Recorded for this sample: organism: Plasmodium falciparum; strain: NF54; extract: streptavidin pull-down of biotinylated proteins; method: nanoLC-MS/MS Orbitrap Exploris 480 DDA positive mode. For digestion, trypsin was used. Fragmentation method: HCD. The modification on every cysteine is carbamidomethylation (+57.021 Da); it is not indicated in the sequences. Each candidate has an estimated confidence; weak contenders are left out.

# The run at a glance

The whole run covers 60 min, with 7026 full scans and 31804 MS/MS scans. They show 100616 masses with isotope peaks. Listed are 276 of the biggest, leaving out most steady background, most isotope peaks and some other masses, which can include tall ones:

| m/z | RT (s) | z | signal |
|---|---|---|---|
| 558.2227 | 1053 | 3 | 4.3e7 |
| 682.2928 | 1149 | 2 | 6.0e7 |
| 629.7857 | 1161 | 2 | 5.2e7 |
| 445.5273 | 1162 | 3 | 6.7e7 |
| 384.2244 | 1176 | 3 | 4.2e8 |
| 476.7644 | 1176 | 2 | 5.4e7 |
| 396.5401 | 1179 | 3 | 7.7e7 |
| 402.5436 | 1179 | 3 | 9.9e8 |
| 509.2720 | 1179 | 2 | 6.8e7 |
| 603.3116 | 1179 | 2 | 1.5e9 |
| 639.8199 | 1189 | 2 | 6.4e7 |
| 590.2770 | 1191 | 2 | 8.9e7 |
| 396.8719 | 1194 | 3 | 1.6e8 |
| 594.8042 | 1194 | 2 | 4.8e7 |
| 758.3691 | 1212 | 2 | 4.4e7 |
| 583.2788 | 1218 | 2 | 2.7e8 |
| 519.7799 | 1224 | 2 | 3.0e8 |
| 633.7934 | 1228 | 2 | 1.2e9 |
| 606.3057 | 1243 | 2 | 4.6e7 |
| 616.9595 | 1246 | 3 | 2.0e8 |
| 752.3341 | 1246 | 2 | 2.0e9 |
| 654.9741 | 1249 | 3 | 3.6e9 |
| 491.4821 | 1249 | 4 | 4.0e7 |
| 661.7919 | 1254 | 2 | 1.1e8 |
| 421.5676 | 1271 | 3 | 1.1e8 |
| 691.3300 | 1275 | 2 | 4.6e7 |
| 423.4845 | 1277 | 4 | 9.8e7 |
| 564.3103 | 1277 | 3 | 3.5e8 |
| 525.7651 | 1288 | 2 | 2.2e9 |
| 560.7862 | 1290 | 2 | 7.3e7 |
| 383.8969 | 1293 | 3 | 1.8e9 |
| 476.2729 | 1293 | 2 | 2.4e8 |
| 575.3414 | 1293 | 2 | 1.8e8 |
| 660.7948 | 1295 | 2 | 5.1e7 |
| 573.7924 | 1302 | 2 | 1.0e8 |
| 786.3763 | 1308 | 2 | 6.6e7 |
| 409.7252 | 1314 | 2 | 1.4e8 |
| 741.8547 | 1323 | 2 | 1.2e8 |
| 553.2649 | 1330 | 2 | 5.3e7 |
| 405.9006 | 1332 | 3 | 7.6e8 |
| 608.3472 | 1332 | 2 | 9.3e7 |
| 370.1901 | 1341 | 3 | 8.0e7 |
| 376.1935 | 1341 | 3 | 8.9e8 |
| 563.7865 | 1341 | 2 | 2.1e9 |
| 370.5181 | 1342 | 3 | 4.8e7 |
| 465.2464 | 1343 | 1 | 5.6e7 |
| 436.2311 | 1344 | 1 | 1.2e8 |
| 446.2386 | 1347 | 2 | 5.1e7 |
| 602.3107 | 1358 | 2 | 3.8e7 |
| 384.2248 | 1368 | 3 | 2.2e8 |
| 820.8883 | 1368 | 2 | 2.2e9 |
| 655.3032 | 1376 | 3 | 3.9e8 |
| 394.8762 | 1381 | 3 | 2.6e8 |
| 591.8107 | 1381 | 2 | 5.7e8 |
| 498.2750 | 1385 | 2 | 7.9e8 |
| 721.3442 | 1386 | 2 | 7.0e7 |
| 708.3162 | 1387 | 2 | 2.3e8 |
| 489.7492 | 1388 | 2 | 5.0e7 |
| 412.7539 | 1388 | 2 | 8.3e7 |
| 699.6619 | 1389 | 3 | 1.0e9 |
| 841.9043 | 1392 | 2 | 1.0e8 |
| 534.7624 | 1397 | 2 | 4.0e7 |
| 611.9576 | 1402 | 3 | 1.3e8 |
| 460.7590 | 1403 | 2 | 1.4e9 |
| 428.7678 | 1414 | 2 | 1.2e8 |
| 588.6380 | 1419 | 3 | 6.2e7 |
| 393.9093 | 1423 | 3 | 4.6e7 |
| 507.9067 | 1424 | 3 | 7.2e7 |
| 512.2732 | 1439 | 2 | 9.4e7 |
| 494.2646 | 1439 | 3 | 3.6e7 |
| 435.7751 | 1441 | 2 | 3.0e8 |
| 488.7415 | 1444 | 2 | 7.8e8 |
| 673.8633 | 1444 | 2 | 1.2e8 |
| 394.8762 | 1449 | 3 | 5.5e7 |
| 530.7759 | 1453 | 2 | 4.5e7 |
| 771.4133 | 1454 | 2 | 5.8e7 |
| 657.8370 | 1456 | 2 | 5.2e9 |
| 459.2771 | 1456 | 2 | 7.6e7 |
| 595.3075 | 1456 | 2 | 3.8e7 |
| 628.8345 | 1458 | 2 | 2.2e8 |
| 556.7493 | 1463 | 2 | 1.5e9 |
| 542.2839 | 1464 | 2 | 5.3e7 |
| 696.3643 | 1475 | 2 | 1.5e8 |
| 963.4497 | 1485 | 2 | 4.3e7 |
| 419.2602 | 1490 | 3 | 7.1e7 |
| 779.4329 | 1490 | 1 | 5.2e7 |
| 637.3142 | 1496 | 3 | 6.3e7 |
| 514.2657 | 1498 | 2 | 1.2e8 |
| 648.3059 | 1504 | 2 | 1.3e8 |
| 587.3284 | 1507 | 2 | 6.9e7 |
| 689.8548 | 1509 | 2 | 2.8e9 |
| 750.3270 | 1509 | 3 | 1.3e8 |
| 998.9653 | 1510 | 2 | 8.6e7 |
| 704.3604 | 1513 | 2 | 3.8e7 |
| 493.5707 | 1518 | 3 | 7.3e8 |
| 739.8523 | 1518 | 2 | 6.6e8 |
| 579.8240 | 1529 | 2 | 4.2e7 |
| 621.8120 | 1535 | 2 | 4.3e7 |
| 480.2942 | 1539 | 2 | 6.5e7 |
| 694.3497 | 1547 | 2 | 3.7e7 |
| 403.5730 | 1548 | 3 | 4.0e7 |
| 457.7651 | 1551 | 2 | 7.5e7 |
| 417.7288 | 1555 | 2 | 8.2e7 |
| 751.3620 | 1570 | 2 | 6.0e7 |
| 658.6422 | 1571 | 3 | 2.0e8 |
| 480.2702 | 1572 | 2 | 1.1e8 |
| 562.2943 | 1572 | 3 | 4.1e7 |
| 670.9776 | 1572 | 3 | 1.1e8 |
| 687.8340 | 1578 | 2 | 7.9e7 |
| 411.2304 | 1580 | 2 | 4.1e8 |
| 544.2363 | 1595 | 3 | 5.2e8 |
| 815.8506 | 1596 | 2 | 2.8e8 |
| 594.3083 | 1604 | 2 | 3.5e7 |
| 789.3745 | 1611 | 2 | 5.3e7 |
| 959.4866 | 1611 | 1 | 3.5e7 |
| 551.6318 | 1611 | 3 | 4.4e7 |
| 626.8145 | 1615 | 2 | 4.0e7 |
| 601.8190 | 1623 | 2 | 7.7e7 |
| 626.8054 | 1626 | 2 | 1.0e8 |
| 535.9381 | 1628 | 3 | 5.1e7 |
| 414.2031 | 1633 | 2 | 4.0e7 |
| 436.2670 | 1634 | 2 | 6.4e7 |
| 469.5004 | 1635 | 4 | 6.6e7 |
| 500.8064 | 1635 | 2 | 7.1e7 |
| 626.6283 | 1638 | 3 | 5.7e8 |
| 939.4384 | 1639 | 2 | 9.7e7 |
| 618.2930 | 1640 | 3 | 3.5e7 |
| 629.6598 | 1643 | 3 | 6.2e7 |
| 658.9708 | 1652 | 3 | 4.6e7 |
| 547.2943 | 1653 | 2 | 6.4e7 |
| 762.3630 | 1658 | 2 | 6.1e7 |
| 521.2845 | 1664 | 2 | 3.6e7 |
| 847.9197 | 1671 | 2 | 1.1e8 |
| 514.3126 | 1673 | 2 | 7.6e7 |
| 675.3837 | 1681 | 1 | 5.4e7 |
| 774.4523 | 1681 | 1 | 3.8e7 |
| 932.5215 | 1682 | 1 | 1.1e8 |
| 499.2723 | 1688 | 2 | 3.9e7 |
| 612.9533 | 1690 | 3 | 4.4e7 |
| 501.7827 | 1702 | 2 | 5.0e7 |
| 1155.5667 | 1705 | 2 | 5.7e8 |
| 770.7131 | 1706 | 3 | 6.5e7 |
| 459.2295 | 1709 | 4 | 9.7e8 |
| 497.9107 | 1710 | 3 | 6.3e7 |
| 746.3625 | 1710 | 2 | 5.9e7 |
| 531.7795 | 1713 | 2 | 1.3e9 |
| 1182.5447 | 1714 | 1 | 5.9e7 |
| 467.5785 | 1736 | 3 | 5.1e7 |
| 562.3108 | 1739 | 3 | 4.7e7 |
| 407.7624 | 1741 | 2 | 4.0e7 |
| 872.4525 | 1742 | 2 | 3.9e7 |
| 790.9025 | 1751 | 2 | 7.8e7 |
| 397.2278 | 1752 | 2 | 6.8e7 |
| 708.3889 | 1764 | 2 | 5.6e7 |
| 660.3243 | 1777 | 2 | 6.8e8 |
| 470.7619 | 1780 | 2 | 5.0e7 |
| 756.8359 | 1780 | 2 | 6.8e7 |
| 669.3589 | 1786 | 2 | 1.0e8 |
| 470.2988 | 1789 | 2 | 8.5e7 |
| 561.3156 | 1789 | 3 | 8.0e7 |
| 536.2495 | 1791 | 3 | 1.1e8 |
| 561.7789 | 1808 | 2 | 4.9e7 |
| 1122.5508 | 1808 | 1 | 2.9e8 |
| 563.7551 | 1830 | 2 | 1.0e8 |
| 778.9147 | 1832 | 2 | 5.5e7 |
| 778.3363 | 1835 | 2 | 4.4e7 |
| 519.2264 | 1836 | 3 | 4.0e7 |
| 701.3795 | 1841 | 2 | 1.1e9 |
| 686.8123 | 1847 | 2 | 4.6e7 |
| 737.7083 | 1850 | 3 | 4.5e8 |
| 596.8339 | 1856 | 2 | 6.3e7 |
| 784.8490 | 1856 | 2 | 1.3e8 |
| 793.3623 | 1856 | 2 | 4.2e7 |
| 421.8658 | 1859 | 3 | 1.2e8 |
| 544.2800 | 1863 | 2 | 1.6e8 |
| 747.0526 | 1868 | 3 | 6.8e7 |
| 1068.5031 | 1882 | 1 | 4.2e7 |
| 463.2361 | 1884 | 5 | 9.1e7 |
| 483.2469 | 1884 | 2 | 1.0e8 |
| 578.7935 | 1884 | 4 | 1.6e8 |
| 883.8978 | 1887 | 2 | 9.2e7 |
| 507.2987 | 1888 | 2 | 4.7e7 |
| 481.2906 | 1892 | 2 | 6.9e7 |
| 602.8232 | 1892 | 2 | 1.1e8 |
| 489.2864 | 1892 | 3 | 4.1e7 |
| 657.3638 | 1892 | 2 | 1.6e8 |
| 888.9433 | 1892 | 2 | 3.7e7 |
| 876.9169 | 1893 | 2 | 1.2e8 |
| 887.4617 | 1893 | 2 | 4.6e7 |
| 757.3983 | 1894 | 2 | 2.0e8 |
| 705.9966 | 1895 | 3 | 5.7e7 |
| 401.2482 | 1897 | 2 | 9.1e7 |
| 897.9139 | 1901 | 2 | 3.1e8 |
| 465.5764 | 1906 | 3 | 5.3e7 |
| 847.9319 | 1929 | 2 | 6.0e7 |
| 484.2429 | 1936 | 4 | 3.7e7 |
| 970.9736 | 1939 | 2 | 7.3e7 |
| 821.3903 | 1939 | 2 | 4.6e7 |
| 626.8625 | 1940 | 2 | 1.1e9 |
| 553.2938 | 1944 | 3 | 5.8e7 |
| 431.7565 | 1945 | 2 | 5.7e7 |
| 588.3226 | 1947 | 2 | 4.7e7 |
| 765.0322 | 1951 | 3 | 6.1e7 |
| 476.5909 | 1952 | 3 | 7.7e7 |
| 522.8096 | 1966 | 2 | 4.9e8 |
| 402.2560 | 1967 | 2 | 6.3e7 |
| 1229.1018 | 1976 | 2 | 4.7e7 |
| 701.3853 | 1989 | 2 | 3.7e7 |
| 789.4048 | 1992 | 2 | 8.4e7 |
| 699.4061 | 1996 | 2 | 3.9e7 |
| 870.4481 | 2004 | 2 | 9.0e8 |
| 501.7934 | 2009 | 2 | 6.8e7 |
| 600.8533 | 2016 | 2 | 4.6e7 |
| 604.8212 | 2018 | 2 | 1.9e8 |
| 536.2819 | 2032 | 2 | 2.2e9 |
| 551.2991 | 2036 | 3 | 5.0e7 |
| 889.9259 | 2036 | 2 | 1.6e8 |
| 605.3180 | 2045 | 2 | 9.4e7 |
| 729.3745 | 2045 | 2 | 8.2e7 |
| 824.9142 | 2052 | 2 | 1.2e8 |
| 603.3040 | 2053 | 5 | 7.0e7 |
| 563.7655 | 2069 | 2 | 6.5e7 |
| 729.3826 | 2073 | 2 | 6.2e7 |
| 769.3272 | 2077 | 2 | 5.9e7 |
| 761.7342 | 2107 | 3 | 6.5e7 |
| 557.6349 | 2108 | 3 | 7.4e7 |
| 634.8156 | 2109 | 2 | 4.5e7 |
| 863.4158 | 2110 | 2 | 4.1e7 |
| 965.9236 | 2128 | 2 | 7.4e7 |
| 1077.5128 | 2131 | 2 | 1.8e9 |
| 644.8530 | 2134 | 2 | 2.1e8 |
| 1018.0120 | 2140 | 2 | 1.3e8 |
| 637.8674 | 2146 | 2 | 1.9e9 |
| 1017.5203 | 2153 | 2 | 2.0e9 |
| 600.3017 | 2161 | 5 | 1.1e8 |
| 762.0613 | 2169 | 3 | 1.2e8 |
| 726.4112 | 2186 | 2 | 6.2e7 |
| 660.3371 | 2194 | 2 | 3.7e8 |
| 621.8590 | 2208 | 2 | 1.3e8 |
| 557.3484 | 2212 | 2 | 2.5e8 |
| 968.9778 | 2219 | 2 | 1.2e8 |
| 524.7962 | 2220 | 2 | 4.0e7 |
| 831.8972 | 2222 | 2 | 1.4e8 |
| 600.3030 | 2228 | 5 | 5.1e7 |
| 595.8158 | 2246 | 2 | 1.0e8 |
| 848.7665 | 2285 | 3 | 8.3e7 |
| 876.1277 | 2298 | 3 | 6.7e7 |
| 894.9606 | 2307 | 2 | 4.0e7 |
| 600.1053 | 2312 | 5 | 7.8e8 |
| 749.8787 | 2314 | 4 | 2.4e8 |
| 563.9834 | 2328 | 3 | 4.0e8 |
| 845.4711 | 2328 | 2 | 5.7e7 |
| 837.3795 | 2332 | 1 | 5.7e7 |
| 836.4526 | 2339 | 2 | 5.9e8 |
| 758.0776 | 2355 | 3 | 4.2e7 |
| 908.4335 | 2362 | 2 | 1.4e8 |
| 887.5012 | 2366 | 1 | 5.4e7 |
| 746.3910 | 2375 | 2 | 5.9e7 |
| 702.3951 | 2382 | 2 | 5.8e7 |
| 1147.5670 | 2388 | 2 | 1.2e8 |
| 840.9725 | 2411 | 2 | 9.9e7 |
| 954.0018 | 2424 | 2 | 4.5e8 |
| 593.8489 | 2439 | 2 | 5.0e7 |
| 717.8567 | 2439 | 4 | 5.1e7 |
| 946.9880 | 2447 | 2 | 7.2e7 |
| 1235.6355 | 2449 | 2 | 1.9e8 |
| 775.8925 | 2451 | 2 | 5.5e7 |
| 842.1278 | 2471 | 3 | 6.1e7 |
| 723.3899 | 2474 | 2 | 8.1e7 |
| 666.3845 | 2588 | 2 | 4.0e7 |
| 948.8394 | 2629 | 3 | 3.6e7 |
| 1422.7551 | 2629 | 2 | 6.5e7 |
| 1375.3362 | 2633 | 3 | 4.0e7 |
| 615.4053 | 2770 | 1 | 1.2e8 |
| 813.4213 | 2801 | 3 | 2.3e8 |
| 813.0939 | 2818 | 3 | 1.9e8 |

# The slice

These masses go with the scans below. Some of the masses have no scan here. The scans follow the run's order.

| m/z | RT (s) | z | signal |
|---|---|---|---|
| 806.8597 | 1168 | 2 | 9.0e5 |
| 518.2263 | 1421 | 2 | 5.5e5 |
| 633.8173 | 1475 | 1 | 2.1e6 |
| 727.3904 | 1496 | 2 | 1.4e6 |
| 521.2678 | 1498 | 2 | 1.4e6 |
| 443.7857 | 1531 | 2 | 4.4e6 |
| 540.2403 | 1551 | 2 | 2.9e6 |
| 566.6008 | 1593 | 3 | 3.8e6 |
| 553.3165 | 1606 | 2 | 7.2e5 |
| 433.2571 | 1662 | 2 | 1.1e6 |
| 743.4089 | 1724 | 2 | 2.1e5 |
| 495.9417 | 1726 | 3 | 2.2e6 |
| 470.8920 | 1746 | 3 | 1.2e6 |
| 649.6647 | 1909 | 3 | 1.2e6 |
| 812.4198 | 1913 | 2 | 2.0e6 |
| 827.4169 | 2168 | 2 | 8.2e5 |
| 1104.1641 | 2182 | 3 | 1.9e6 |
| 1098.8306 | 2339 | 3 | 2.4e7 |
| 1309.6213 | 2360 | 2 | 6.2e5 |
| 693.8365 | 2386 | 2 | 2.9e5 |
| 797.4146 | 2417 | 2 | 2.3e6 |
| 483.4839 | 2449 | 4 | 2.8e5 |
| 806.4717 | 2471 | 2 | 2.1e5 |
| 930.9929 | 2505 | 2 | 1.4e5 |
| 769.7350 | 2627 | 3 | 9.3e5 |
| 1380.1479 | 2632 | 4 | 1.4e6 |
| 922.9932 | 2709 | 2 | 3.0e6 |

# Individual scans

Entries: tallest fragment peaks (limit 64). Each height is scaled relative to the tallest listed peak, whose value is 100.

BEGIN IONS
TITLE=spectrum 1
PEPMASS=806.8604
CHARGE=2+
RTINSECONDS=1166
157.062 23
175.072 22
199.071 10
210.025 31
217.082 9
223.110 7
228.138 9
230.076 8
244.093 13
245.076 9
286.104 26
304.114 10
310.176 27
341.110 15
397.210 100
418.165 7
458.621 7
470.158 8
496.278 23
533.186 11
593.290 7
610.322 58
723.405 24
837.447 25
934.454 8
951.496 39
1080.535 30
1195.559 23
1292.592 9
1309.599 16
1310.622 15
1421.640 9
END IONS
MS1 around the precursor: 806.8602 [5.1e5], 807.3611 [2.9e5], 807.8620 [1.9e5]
Best hit: SSENDENNLNVSYK
Reliability: 99%
Other possibilities: none found
Matched peaks: {"y2": 310.18, "y3": 397.21, "y4": 496.28, "y5": 610.32, "y6": 723.41, "y7": 837.45, "y8": 951.50, "y9": 1080.54, "y10": 1195.56, "y11": 1309.60, "b2": 175.07, "b3": 304.11, "b4": 418.17, "b5": 533.19, "y5-NH3": 593.29, "y8-NH3": 934.45, "y11-NH3": 1292.59, "y12-NH3": 1421.64, "b2-H2O": 157.06, "b3-H2O": 286.10, "int SE-H2O": 199.07, "int SE": 217.08, "int ND": 230.08, "int EN": 244.09, "int DE": 245.08}

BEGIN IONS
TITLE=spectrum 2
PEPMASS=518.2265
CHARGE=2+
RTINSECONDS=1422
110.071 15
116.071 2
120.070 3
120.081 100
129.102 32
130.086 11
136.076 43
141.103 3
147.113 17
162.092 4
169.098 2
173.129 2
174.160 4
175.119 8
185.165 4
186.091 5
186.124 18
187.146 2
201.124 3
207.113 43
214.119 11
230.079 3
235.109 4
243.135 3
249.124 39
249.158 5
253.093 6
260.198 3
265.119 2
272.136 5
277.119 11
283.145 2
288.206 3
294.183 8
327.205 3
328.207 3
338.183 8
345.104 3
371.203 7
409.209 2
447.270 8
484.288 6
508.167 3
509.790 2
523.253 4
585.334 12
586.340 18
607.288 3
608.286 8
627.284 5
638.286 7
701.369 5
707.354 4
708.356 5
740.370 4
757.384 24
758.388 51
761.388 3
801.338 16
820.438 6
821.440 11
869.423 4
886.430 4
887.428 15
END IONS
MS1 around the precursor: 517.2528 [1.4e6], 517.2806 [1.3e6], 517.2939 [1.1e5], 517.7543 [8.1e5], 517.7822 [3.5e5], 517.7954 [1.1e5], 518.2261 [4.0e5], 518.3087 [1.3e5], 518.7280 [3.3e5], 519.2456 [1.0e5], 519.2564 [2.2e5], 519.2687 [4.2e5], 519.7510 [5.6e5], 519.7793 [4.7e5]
Best hit: SFYDNDFK
Reliability: 99%
Other possibilities: none found
Matched peaks: {"y1": 147.11, "y2": 294.18, "y3": 409.21, "y4": 523.25, "y5": 638.29, "y6": 801.34, "b2": 235.11, "y1-H2O": 129.10, "y1-NH3": 130.09, "a2": 207.11, "int DND": 345.10, "int YDND": 508.17, "imm(F)": 120.08, "imm(Y)": 136.08}

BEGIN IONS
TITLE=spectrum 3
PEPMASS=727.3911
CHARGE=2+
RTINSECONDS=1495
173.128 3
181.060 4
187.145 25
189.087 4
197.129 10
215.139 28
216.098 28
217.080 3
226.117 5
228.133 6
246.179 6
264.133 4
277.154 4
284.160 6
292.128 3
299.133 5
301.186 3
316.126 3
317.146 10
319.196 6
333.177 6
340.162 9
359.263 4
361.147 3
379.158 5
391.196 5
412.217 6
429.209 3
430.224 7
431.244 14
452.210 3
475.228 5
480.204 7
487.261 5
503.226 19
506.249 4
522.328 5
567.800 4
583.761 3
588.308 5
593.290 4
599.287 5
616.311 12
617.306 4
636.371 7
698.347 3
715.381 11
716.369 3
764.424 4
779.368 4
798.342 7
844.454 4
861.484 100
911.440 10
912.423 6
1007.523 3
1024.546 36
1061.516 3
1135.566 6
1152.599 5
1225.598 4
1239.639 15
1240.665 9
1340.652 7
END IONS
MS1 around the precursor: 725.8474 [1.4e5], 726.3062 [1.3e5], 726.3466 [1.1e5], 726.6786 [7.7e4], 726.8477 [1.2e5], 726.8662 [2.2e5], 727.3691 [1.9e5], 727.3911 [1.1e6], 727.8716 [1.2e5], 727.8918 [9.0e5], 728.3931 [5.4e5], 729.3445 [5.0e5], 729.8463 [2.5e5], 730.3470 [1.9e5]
Best hit: ITSQYPQNYIVK
Reliability: 99%
Other possibilities: none found
Matched peaks: {"y2": 246.18, "y3": 359.26, "y4": 522.33, "y5": 636.37, "y6": 764.42, "y7": 861.48, "y7^2": 431.24, "y8": 1024.55, "y9": 1152.60, "y10": 1239.64, "b2": 215.14, "b4": 430.22, "b5": 593.29, "y7-NH3": 844.45, "y8-NH3": 1007.52, "y9-NH3": 1135.57, "b2-H2O": 197.13, "b3-H2O": 284.16, "b4-H2O": 412.22, "a2": 187.15, "int TS": 189.09, "int SQ": 216.10, "int PQ": 226.12, "int QY-CO": 264.13, "int YI": 277.15, "int QY": 292.13, "int TSQ-H2O": 299.13, "int TSQ": 317.15, "int PQN": 340.16, "int SQY-H2O": 361.15, "int SQY": 379.16, "int NYI": 391.20, "int TSQY": 480.20, "int YPQN": 503.23, "int PQNYI": 616.31, "int PQNYIV": 715.38}

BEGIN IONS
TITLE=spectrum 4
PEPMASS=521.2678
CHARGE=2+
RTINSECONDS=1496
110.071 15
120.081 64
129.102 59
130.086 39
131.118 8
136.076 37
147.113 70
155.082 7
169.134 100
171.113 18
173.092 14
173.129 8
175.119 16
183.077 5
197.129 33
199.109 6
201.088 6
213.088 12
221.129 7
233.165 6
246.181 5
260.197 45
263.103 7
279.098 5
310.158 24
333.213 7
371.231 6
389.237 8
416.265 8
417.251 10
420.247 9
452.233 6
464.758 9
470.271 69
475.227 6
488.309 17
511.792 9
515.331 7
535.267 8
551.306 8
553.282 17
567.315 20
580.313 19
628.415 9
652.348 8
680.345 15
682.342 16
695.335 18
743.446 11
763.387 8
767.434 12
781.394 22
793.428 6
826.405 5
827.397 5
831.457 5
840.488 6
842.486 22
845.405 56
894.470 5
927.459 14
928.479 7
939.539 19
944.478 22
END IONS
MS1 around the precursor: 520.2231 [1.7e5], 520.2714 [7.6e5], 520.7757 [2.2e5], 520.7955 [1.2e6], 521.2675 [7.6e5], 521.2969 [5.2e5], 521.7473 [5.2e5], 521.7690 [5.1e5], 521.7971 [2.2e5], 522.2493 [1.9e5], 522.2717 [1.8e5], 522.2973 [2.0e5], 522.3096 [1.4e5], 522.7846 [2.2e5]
Best hit: PVYDFSSVK
Reliability: 99%
Other possibilities: none found
Matched peaks: {"y1": 147.11, "y2": 246.18, "y3": 333.21, "y4": 420.25, "y5": 567.32, "y6": 682.34, "y7": 845.41, "y8": 944.48, "b2": 197.13, "y1-H2O": 129.10, "y1-NH3": 130.09, "y7-H2O": 827.40, "a2": 169.13, "int DF": 263.10, "int YD": 279.10, "imm(F)": 120.08, "imm(Y)": 136.08}

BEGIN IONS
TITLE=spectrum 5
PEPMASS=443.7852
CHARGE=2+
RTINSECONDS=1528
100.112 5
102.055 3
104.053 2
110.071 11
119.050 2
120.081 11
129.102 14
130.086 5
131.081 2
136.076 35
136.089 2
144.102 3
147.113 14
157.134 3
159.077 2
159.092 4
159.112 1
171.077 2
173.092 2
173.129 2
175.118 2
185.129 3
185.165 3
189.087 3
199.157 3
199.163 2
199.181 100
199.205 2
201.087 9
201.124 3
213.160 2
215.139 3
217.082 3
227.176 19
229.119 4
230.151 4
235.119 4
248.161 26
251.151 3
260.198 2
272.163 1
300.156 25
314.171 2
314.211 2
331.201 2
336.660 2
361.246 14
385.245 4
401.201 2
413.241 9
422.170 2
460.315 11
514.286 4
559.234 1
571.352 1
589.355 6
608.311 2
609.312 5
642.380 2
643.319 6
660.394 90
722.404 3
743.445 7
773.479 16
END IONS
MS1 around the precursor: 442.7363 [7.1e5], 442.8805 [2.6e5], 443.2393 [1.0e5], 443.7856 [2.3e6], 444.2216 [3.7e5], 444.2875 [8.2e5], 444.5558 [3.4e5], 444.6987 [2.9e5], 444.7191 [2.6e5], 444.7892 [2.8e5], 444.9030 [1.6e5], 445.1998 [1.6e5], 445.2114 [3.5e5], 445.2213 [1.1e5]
Best hit: LIAEVITK
Reliability: 98%
Other possibilities: none found
Matched peaks: {"y1": 147.11, "y2": 248.16, "y3": 361.25, "y4": 460.32, "y5": 589.36, "y6": 660.39, "y7": 773.48, "b2": 227.18, "y1-H2O": 129.10, "y1-NH3": 130.09, "y2-H2O": 230.15, "y5-H2O": 571.35, "y6-H2O": 642.38, "a2": 199.18, "int IA-CO": 157.13, "int AE-CO": 173.09, "int IA": 185.13, "int VI-CO": 185.17, "int AE": 201.09, "int EV-CO": 201.12, "int VI": 213.16, "int IT": 215.14, "int EV": 229.12, "int AEV": 300.16, "int IAE": 314.17, "int VIT": 314.21, "int IAEV": 413.24, "imm(E)": 102.06}

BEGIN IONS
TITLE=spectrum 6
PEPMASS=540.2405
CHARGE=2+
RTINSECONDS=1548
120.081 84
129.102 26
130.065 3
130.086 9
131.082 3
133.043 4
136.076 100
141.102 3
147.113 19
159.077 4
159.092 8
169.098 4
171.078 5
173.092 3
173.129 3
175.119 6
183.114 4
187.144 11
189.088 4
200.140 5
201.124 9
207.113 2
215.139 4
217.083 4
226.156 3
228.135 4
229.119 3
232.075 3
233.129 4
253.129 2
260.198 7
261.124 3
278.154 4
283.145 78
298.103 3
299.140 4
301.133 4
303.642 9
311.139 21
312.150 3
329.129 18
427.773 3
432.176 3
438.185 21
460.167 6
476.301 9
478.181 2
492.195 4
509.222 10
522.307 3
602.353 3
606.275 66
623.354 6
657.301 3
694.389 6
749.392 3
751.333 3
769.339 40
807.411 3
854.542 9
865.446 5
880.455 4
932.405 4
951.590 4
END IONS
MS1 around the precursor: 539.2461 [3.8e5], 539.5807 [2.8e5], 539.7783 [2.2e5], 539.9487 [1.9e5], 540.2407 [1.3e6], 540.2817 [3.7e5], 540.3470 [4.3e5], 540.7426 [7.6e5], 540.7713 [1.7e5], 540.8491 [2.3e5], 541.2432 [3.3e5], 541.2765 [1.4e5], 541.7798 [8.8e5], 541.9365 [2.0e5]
Best hit: FYYPACMK
Reliability: 99%
Other possibilities: none found
Matched peaks: {"y1": 147.11, "y2": 278.15, "y3": 438.19, "y4": 509.22, "y5": 606.28, "y5^2": 303.64, "y6": 769.34, "y7": 932.41, "b2": 311.14, "y1-H2O": 129.10, "y1-NH3": 130.09, "y2-NH3": 261.12, "y4-NH3": 492.20, "a2": 283.15, "int PA-CO": 141.10, "int PA": 169.10, "int AC": 232.08, "int PAC": 329.13, "int PACM": 460.17, "imm(F)": 120.08, "imm(C(cam))": 133.04, "imm(Y)": 136.08}

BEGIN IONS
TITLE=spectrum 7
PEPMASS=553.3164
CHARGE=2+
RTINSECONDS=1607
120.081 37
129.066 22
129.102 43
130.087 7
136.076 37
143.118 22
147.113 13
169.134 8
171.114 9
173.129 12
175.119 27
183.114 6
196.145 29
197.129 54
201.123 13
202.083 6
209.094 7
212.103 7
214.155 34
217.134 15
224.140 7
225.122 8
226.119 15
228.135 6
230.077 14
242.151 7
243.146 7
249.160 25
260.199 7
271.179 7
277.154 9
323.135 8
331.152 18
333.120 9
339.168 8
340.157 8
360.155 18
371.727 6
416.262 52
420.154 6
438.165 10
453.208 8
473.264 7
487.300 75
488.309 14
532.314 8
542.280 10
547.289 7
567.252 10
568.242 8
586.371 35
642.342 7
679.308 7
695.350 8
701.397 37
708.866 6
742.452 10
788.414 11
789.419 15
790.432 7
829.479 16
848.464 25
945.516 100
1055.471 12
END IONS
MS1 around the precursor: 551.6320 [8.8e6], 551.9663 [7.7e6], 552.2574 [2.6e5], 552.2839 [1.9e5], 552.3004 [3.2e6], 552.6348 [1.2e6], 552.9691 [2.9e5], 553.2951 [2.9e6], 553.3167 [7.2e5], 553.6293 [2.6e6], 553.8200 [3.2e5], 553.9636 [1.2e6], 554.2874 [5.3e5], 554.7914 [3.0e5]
Best hit: IYSPIGTINK
Reliability: 90%
Other possibilities: none found
Matched peaks: {"y1": 147.11, "y5": 532.31, "y7": 742.45, "y7^2": 371.73, "y8": 829.48, "b2": 277.15, "y1-H2O": 129.10, "y1-NH3": 130.09, "y2-H2O": 243.15, "a2": 249.16, "imm(Y)": 136.08}

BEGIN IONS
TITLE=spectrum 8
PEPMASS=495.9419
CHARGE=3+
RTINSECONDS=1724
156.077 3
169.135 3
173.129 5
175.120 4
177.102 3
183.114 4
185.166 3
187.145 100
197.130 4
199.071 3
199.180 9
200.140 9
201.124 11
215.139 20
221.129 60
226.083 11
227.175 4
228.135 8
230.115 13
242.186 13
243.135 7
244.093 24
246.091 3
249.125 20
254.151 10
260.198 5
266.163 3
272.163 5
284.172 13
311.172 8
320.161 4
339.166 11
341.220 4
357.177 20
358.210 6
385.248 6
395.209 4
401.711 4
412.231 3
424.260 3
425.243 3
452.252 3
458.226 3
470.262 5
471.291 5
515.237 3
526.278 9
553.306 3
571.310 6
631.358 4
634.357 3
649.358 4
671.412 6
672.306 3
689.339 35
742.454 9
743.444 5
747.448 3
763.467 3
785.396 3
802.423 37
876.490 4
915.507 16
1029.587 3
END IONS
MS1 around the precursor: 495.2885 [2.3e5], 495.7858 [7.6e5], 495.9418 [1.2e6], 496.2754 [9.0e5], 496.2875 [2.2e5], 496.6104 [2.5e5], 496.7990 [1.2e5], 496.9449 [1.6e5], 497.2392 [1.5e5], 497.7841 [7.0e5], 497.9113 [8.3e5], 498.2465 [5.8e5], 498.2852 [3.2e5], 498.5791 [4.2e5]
Best hit: TIENLLIYNQHK
Reliability: 99%
Other possibilities: none found
Matched peaks: {"y2": 284.17, "y3": 412.23, "y4": 526.28, "y5": 689.34, "y6": 802.42, "y6^2": 401.71, "y7": 915.51, "b2": 215.14, "b4": 458.23, "b5": 571.31, "y2-H2O": 266.16, "y5-NH3": 672.31, "y6-NH3": 785.40, "b2-H2O": 197.13, "a2": 187.15, "int LL-CO": 199.18, "int NL-CO": 200.14, "int EN-H2O": 226.08, "int LL": 227.18, "int NL": 228.14, "int IE": 243.14, "int EN": 244.09, "int IEN-H2O": 339.17, "int NLL": 341.22, "int IEN": 357.18, "int IENL": 470.26}

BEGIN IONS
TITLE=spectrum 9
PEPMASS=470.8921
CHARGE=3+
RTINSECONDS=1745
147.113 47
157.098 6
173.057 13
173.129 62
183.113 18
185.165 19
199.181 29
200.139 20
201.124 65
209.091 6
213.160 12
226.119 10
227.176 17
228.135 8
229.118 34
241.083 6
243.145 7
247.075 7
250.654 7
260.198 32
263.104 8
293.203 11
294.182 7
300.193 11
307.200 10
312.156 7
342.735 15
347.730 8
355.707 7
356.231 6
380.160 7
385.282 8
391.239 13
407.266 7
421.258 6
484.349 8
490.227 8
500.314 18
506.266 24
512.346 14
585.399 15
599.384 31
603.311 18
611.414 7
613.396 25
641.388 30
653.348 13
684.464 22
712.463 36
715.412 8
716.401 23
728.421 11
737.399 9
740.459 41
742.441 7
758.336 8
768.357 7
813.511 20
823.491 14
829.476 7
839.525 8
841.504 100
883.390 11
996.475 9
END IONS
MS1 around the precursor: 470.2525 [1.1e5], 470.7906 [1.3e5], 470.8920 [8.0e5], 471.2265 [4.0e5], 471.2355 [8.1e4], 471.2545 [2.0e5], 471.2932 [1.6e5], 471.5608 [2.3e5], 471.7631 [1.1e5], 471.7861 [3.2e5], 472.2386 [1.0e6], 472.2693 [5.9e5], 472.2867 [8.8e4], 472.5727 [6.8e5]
Best hit: GDNKLDDFDMLK
Reliability: 99%
Other possibilities: none found
Matched peaks: {"y1": 147.11, "y2": 260.20, "y3": 391.24, "y4": 506.27, "y6": 768.36, "y7": 883.39, "y8": 996.48, "b2": 173.06, "b7": 758.34, "y8-NH3^2": 490.23}

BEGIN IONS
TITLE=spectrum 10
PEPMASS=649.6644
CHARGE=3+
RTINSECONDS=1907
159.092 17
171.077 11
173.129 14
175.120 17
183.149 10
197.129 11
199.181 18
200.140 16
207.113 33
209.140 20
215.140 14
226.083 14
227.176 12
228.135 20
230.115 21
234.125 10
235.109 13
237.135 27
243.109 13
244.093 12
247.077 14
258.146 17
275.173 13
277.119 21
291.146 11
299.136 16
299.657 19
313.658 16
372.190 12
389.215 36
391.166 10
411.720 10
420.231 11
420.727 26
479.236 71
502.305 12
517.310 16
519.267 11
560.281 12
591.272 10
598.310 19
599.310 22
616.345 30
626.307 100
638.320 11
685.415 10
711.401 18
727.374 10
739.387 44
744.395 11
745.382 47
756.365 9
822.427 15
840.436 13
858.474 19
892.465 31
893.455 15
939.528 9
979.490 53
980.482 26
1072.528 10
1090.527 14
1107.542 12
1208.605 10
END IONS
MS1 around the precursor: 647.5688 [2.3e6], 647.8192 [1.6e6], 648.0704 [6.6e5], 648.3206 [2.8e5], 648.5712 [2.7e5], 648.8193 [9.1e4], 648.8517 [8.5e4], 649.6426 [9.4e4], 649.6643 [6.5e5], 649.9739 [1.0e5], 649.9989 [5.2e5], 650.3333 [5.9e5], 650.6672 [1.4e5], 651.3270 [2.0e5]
Best hit: HVQNFLTQSFENLNQK
Reliability: 99%
Other possibilities: none found
Matched peaks: {"y2": 275.17, "y3": 389.22, "y4": 502.31, "y5": 616.35, "y6": 745.38, "y7": 892.47, "y8": 979.49, "y9": 1107.54, "y10": 1208.61, "b2": 237.14, "b4": 479.24, "b5": 626.31, "b5^2": 313.66, "b6": 739.39, "b7": 840.44, "b7^2": 420.73, "y2-NH3": 258.15, "y3-NH3": 372.19, "y5-NH3": 599.31, "y6-H2O": 727.37, "y9-NH3": 1090.53, "b7-H2O": 822.43, "b7-H2O^2": 411.72, "b9-H2O^2": 519.27, "a2": 209.14, "a5": 598.31, "a6": 711.40, "int LT-H2O": 197.13, "int VQ-CO": 200.14, "int SF-CO": 207.11, "int LT": 215.14, "int EN-H2O": 226.08, "int VQ": 228.14, "int TQ": 230.12, "int SF": 235.11, "int QN": 243.11, "int EN": 244.09, "int FE": 277.12, "int FEN": 391.17}

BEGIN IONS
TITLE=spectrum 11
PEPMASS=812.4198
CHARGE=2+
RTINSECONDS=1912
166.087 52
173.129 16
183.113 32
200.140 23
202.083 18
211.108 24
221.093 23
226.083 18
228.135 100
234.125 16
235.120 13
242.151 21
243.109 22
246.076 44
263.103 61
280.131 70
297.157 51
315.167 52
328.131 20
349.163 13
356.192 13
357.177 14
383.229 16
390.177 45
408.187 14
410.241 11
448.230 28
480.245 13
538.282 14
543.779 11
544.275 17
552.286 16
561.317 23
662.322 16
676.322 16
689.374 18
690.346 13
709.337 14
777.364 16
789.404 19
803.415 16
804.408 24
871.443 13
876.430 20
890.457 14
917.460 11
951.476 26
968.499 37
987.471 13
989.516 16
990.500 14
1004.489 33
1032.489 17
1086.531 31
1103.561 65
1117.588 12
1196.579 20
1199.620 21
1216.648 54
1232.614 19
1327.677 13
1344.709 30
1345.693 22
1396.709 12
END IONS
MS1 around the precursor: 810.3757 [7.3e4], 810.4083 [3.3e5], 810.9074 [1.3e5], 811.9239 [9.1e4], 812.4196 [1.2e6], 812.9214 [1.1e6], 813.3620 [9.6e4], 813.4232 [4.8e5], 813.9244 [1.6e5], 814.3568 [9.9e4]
Best hit: LNSLNNPHNVLQNF
Reliability: 99%
Other possibilities: none found
Matched peaks: {"y1": 166.09, "y2": 280.13, "y3": 408.19, "y7": 871.44, "y8": 968.50, "y10": 1196.58, "y12": 1396.71, "b2": 228.14, "b3": 315.17, "b8": 890.46, "b9": 1004.49, "b10": 1103.56, "b10^2": 552.29, "b11": 1216.65, "b12": 1344.71, "y2-NH3": 263.10, "y3-H2O": 390.18, "y8-NH3": 951.48, "y12-NH3^2": 690.35, "b2-NH3": 211.11, "b3-H2O": 297.16, "b4-H2O": 410.24, "b9-NH3": 987.47, "b10-NH3": 1086.53, "b10-NH3^2": 543.78, "b11-NH3": 1199.62, "b12-NH3": 1327.68, "a2": 200.14, "prec-H2O^2": 803.42, "int NS": 202.08, "int PH": 235.12, "int LQ": 242.15, "int QN": 243.11, "int NPH": 349.16, "int LQN": 356.19, "int PHNV": 448.23, "int PHNVL": 561.32, "int PHNVLQ": 689.37}

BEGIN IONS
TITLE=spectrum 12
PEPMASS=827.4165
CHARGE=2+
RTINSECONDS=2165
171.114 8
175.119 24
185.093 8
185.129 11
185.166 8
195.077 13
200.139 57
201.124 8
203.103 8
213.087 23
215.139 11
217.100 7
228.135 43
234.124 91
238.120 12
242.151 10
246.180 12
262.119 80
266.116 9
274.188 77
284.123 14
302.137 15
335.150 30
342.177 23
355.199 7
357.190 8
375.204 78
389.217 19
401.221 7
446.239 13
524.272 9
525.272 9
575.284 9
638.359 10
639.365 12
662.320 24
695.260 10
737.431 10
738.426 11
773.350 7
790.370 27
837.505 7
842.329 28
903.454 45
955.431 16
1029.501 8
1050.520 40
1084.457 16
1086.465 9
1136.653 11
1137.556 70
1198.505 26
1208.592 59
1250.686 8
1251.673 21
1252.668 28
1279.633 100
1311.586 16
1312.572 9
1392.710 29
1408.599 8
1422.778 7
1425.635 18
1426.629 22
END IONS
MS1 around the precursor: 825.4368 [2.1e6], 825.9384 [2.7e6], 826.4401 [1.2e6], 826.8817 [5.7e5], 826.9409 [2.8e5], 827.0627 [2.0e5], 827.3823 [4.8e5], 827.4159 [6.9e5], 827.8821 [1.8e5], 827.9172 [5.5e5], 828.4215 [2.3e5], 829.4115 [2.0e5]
Best hit: NFIAASFIQSADDVR
Reliability: 99%
Other possibilities: none found
Matched peaks: {"y1": 175.12, "y2": 274.19, "y3": 389.22, "y5": 575.28, "y7": 790.37, "y8": 903.45, "y9": 1050.52, "y10": 1137.56, "y11": 1208.59, "y12": 1279.63, "y13": 1392.71, "b2": 262.12, "b3": 375.20, "b4": 446.24, "y7-NH3": 773.35, "b3-H2O": 357.19, "a2": 234.12, "int IA": 185.13, "int IQ": 242.15}

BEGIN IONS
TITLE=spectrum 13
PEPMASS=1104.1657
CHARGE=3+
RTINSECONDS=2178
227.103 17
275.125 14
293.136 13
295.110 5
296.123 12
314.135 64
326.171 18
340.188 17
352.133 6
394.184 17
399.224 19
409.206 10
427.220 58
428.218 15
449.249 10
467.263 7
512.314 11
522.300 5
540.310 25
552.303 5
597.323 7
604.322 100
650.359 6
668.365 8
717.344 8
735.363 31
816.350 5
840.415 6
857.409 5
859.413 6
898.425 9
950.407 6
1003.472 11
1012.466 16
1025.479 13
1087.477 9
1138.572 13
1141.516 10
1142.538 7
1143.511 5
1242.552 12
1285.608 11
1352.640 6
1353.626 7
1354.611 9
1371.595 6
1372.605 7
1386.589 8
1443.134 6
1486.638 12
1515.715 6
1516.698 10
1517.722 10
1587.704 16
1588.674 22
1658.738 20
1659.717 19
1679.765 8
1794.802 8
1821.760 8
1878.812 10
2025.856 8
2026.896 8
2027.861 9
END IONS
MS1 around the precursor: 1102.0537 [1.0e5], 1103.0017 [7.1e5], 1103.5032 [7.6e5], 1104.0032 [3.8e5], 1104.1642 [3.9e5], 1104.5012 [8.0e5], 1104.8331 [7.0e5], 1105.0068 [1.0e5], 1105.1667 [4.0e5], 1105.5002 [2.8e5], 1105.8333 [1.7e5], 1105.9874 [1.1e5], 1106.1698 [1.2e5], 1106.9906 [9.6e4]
Best hit: SPELIGAGDQGIM[Oxidation]FGYATDETENYMPLTHH
Reliability: 99%
Other possibilities: none found
Matched peaks: {"y2": 293.14, "y3": 394.18, "y5": 604.32, "y6": 735.36, "y7": 898.43, "y8": 1012.47, "y9": 1141.52, "y10": 1242.55, "y11": 1371.60, "y12": 1486.64, "y13": 1587.70, "y14": 1658.74, "y15": 1821.76, "y16": 1878.81, "y17": 2025.86, "y19^2": 1143.51, "b3": 314.14, "b4": 427.22, "b5": 540.31, "b6": 597.32, "b7": 668.37, "b9": 840.42, "b11": 1025.48, "b12": 1138.57, "b13": 1285.61, "y2-H2O": 275.13, "y6-H2O": 717.34, "b3-H2O": 296.12, "b4-H2O": 409.21, "b5-H2O": 522.30, "b7-H2O": 650.36, "a4": 399.22, "int PE": 227.10, "int M[Oxidation]F": 295.11, "int PEL": 340.19, "int M[Oxidation]FG": 352.13, "int PLTH": 449.25, "y11 iso1": 1372.61}

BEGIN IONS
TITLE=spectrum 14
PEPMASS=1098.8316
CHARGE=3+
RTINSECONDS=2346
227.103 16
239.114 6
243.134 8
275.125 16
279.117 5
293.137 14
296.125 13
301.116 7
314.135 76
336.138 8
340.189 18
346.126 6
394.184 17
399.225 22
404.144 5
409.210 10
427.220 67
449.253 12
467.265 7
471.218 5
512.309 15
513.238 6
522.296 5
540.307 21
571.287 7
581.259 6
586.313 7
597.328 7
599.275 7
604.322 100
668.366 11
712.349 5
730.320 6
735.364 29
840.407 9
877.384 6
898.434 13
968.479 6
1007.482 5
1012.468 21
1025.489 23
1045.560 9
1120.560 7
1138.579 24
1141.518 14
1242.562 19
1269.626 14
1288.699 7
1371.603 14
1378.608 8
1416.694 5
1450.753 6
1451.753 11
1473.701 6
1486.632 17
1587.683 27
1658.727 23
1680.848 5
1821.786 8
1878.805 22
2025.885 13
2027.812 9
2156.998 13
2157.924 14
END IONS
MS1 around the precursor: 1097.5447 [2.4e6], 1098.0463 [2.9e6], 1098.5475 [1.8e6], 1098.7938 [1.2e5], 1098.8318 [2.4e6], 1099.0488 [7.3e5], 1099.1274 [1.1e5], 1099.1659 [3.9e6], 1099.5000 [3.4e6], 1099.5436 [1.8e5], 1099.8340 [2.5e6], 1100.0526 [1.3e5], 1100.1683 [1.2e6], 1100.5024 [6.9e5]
Against scan 13, this peptide measures about 16.00 Da lighter. Shared peaks include scan 13's y10, y11, y12, y13, y14, y15, y16 and y17. Shifted by that mass: that scan's b13 to 1269.63.
Best hit: SPELIGAGDQGIMFGYATDETENYMPLTHH
Reliability: 99%
Other possibilities: none found
Matched peaks: {"y2": 293.14, "y3": 394.18, "y5": 604.32, "y6": 735.36, "y7": 898.43, "y8": 1012.47, "y9": 1141.52, "y10": 1242.56, "y11": 1371.60, "y12": 1486.63, "y13": 1587.68, "y14": 1658.73, "y15": 1821.79, "y16": 1878.81, "y17": 2025.89, "b3": 314.14, "b4": 427.22, "b5": 540.31, "b6": 597.33, "b7": 668.37, "b9": 840.41, "b10": 968.48, "b11": 1025.49, "b12": 1138.58, "b13": 1269.63, "b14": 1416.69, "b15": 1473.70, "y2-H2O": 275.13, "y5-H2O": 586.31, "b3-H2O": 296.13, "b4-H2O": 409.21, "b5-H2O": 522.30, "b11-H2O": 1007.48, "b12-H2O": 1120.56, "a4": 399.23, "a5": 512.31, "int PE": 227.10, "int TH": 239.11, "int EL": 243.13, "int MF": 279.12, "int GDQ": 301.12, "int MFG": 336.14, "int PEL": 340.19, "int TDE": 346.13, "int PLTH": 449.25}

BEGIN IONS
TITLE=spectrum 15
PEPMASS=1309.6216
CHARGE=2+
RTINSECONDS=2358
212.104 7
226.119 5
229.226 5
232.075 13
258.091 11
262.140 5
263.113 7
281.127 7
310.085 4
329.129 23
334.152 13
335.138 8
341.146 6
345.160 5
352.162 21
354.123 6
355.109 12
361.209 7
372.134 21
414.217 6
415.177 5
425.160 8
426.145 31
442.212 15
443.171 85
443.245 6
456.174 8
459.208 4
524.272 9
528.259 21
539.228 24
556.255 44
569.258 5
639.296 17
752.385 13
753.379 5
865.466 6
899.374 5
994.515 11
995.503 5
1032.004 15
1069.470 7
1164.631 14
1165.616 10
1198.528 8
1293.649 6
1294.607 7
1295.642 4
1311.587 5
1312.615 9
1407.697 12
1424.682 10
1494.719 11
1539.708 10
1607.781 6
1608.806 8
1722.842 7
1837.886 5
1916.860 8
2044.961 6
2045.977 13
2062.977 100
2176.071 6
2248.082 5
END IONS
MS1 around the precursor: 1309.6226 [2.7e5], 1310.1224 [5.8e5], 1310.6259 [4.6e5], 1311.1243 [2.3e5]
Best hit: NPCAIPQDDLSNEGIEIIDYVDK
Reliability: 99%
Other possibilities: none found
Matched peaks: {"y2": 262.14, "y3": 361.21, "y4": 524.27, "y5": 639.30, "y6": 752.39, "y7": 865.47, "y8": 994.52, "y10": 1164.63, "y11": 1293.65, "y12": 1407.70, "y13": 1494.72, "y15": 1722.84, "y16": 1837.89, "y18": 2062.98, "y18^2": 1032.00, "y19": 2176.07, "b2": 212.10, "b3": 372.13, "b4": 443.17, "b5": 556.26, "y18-H2O": 2044.96, "y18-NH3": 2045.98, "b3-H2O": 354.12, "b3-NH3": 355.11, "b4-H2O": 425.16, "b4-NH3": 426.15, "b5-NH3": 539.23, "a4": 415.18, "a5": 528.26, "int PQ": 226.12, "int CA": 232.08, "int PC": 258.09, "int PCA": 329.13, "int PQD": 341.15, "int CAI": 345.16, "int PCAI": 442.21, "int PQDD": 456.17, "int PQDDL": 569.26}

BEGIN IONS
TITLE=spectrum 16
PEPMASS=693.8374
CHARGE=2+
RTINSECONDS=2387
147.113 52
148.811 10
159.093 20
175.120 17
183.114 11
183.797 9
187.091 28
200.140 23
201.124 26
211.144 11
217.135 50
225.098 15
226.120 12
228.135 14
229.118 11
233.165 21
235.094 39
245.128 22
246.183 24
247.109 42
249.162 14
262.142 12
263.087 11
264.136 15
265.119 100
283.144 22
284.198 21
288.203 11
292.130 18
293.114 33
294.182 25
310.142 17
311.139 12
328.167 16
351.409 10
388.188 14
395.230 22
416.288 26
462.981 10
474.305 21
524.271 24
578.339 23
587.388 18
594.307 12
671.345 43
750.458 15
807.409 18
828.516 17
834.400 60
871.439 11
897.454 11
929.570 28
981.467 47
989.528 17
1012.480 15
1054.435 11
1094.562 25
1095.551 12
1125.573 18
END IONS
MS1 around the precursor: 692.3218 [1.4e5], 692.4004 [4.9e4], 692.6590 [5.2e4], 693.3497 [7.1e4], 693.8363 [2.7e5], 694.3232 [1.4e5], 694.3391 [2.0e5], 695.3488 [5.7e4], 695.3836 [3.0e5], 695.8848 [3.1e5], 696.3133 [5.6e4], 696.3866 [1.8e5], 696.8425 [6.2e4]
Best hit: EYLFYFETFK
Reliability: 99%
Other possibilities: none found
Matched peaks: {"y1": 147.11, "y2": 294.18, "y3": 395.23, "y4": 524.27, "y5": 671.35, "y6": 834.40, "y7": 981.47, "y8": 1094.56, "b2": 293.11, "b3-H2O": 388.19, "a2": 265.12}

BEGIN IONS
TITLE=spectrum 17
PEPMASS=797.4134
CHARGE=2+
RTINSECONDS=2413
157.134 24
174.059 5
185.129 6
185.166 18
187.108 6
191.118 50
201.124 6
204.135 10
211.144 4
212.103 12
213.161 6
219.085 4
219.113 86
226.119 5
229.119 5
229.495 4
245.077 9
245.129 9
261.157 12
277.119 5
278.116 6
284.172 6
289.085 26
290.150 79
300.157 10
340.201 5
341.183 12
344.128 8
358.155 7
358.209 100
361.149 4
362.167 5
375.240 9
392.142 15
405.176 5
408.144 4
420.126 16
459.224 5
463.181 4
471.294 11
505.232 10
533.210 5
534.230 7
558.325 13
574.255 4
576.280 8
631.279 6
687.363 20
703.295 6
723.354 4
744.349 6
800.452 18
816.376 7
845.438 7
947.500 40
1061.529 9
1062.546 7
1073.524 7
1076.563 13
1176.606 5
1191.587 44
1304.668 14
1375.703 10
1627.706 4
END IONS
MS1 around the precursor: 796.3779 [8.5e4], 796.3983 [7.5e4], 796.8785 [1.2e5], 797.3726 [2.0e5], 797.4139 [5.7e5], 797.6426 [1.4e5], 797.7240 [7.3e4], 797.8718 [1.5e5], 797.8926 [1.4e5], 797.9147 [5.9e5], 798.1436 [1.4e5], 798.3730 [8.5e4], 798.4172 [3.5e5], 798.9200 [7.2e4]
Best hit: FAAIDEFIESLPNK
Reliability: 99%
Other possibilities: none found
Matched peaks: {"y2": 261.16, "y3": 358.21, "y4": 471.29, "y5": 558.33, "y6": 687.36, "y7": 800.45, "y9": 1076.56, "y10": 1191.59, "y11": 1304.67, "y12": 1375.70, "b2": 219.11, "b3": 290.15, "y3-H2O": 340.20, "y3-NH3": 341.18, "a2": 191.12, "int AI-CO": 157.13, "int AI": 185.13, "int SL": 201.12, "int LP": 211.14, "int PN": 212.10, "int ID": 229.12, "int DE": 245.08, "int EF": 277.12, "int AID": 300.16, "int IDEF": 505.23}

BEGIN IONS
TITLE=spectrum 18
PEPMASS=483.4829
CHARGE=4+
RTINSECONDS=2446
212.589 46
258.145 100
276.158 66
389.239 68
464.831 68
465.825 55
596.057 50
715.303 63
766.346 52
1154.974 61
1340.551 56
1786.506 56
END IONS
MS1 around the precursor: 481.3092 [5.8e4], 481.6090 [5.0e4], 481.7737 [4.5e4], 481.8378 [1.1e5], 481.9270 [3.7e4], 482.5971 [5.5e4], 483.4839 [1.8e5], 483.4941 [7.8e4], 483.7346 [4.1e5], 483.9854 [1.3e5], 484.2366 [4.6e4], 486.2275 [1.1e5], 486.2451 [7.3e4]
Best hit: no reliable match

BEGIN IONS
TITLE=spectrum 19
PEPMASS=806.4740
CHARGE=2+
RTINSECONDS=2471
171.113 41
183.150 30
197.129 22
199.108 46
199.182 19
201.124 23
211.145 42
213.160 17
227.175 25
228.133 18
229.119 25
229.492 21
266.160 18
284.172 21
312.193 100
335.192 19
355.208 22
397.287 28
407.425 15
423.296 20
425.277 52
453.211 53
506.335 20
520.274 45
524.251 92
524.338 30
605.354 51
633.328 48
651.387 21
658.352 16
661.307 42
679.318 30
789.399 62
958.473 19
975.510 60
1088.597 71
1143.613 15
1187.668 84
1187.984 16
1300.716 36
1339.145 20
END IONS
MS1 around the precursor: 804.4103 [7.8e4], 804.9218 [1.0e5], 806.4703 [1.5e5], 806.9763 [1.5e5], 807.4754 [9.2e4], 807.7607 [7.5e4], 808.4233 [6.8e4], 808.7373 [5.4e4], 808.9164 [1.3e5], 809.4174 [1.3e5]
Best hit: TPLIVLDNIIGQTSK
Reliability: 99%
Other possibilities: none found
Matched peaks: {"y3": 335.19, "y5": 520.27, "y9": 975.51, "y10": 1088.60, "y11": 1187.67, "b2": 199.11, "b3": 312.19, "b4": 425.28, "b5-H2O": 506.34, "a2": 171.11, "int PL-CO": 183.15, "int LI-CO": 199.18, "int LD-CO": 201.12, "int PL": 211.15, "int IV": 213.16, "int LI": 227.18, "int NI": 228.13, "int LD": 229.12, "int PLIV": 423.30}

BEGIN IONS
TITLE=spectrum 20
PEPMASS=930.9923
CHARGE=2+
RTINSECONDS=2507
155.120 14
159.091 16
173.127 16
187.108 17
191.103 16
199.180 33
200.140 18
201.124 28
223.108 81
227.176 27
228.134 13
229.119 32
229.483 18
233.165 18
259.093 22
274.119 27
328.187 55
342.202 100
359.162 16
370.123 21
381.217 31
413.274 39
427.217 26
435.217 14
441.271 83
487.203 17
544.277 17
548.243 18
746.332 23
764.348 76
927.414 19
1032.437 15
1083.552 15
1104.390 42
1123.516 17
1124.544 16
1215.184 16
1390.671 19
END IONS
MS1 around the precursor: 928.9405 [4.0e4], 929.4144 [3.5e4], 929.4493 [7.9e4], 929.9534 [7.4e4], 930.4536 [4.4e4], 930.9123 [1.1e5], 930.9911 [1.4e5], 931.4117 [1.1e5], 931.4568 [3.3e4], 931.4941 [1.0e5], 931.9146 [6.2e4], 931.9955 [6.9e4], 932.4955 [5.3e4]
Best hit: IIDVLPSPVYPTIDM[Oxidation]TA
Reliability: 90%
Other possibilities: none found
Matched peaks: {"y2": 191.10, "y7": 764.35, "y8": 927.41, "b2": 227.18, "b3": 342.20, "b4": 441.27, "y5-H2O": 548.24, "a2": 199.18, "a4": 413.27, "int IDV": 328.19, "int PSPV": 381.22, "int PTID": 427.22, "int PSPVY": 544.28}

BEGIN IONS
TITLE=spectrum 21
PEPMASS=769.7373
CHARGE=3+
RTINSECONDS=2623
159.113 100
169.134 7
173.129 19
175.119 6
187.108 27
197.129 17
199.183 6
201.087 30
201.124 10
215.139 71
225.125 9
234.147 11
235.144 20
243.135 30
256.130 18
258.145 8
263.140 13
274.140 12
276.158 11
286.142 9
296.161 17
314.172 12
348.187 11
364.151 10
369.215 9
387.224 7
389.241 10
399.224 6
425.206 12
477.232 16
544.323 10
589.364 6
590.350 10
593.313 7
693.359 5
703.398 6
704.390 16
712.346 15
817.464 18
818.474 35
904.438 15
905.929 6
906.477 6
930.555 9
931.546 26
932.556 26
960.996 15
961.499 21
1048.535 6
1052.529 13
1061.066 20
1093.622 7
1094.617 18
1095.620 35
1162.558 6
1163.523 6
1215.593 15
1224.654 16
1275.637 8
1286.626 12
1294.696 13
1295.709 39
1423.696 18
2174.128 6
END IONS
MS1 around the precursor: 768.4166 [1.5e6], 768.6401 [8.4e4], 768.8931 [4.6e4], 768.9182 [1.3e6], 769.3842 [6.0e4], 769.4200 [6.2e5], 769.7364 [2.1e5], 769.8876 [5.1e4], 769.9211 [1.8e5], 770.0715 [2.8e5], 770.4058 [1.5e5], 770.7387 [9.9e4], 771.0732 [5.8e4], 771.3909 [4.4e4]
Best hit: SVSLLGDLVHAYGYELIENSK
Reliability: 99%
Other possibilities: none found
Matched peaks: {"y2": 234.15, "y3": 348.19, "y4": 477.23, "y6": 703.40, "y9": 1052.53, "y10": 1215.59, "y11": 1286.63, "y12": 1423.70, "y12^2": 712.35, "y16^2": 904.44, "y17^2": 961.00, "y19^2": 1061.07, "b2": 187.11, "b3": 274.14, "b4": 387.22, "b3-H2O": 256.13, "b4-H2O": 369.22, "b13-H2O": 1294.70, "a2": 159.11, "int LGD": 286.14, "int LLGD": 399.22, "y17^2 iso1": 961.50}

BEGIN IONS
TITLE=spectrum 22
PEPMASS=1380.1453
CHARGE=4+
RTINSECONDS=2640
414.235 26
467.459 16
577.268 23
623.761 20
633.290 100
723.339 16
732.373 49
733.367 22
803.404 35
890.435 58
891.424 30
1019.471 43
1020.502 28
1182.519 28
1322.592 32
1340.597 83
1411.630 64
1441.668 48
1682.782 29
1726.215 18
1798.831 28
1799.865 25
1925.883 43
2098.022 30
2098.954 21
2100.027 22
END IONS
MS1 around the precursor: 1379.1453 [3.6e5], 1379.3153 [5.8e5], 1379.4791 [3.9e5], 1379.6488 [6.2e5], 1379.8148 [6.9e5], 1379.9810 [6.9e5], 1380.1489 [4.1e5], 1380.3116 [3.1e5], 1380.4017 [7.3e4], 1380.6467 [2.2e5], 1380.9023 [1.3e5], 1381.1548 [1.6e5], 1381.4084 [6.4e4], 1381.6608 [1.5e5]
Best hit: no reliable match

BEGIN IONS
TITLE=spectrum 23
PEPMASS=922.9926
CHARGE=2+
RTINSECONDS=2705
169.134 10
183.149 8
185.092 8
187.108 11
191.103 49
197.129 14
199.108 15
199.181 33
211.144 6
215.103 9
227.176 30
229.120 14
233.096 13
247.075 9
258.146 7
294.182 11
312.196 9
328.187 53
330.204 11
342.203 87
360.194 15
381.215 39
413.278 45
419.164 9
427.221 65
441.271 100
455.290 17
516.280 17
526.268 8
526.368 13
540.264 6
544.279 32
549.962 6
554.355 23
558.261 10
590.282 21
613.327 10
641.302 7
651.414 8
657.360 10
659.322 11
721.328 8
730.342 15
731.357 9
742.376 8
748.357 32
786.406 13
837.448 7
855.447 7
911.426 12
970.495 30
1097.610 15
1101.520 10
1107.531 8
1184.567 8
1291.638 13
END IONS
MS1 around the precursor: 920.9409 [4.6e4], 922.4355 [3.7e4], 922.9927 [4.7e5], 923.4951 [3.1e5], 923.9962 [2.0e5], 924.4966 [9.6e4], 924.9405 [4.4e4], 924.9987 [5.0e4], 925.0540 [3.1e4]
Against scan 20, this peptide measures about 16.00 Da lighter. Recurring here: scan 20's b2, b3, b4 and y2. Shifted by that mass: scan 20's y7 to 748.36, y8 to 911.43.
Best hit: IIDVLPSPVYPTIDMTA
Reliability: 99%
Other possibilities: none found
Matched peaks: {"y2": 191.10, "y7": 748.36, "y8": 911.43, "y10": 1107.53, "y12": 1291.64, "b2": 227.18, "b3": 342.20, "b4": 441.27, "b5": 554.36, "b6": 651.41, "y4-H2O": 419.16, "y7-H2O": 730.34, "a2": 199.18, "a4": 413.28, "int PV-CO": 169.13, "int LP-CO": 183.15, "int PS": 185.09, "int DV-CO": 187.11, "int PV": 197.13, "int PT": 199.11, "int LP": 211.14, "int DV": 215.10, "int ID": 229.12, "int MT": 233.10, "int DM": 247.08, "int IDV": 328.19, "int PVY": 360.19, "int PSPV": 381.22, "int PTID": 427.22, "int PSPVY": 544.28, "int PTIDM": 558.26}

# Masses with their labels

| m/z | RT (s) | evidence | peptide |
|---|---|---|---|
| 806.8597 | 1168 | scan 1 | SSENDENNLNVSYK |
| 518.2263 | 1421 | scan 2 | SFYDNDFK |
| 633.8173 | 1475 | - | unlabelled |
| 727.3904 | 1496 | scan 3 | ITSQYPQNYIVK |
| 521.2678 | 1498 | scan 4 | PVYDFSSVK |
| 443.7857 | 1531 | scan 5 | LIAEVITK |
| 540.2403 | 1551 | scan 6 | FYYPACMK |
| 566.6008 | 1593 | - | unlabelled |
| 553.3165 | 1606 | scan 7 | IYSPIGTINK |
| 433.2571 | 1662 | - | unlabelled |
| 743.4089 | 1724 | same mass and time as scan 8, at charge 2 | TIENLLIYNQHK |
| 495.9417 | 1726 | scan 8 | TIENLLIYNQHK |
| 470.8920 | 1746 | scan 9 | GDNKLDDFDMLK |
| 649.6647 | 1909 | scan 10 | HVQNFLTQSFENLNQK |
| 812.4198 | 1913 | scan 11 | LNSLNNPHNVLQNF |
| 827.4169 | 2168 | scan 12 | NFIAASFIQSADDVR |
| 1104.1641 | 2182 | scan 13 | SPELIGAGDQGIM[Oxidation]FGYATDETENYMPLTHH |
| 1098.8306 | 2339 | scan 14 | SPELIGAGDQGIMFGYATDETENYMPLTHH |
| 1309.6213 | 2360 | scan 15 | NPCAIPQDDLSNEGIEIIDYVDK |
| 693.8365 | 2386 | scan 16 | EYLFYFETFK |
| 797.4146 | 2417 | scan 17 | FAAIDEFIESLPNK |
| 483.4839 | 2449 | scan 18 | unlabelled |
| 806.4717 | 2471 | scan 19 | TPLIVLDNIIGQTSK |
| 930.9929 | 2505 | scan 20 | IIDVLPSPVYPTIDM[Oxidation]TA |
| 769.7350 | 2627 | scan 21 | SVSLLGDLVHAYGYELIENSK |
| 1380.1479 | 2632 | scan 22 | unlabelled |
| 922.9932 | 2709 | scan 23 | IIDVLPSPVYPTIDMTA |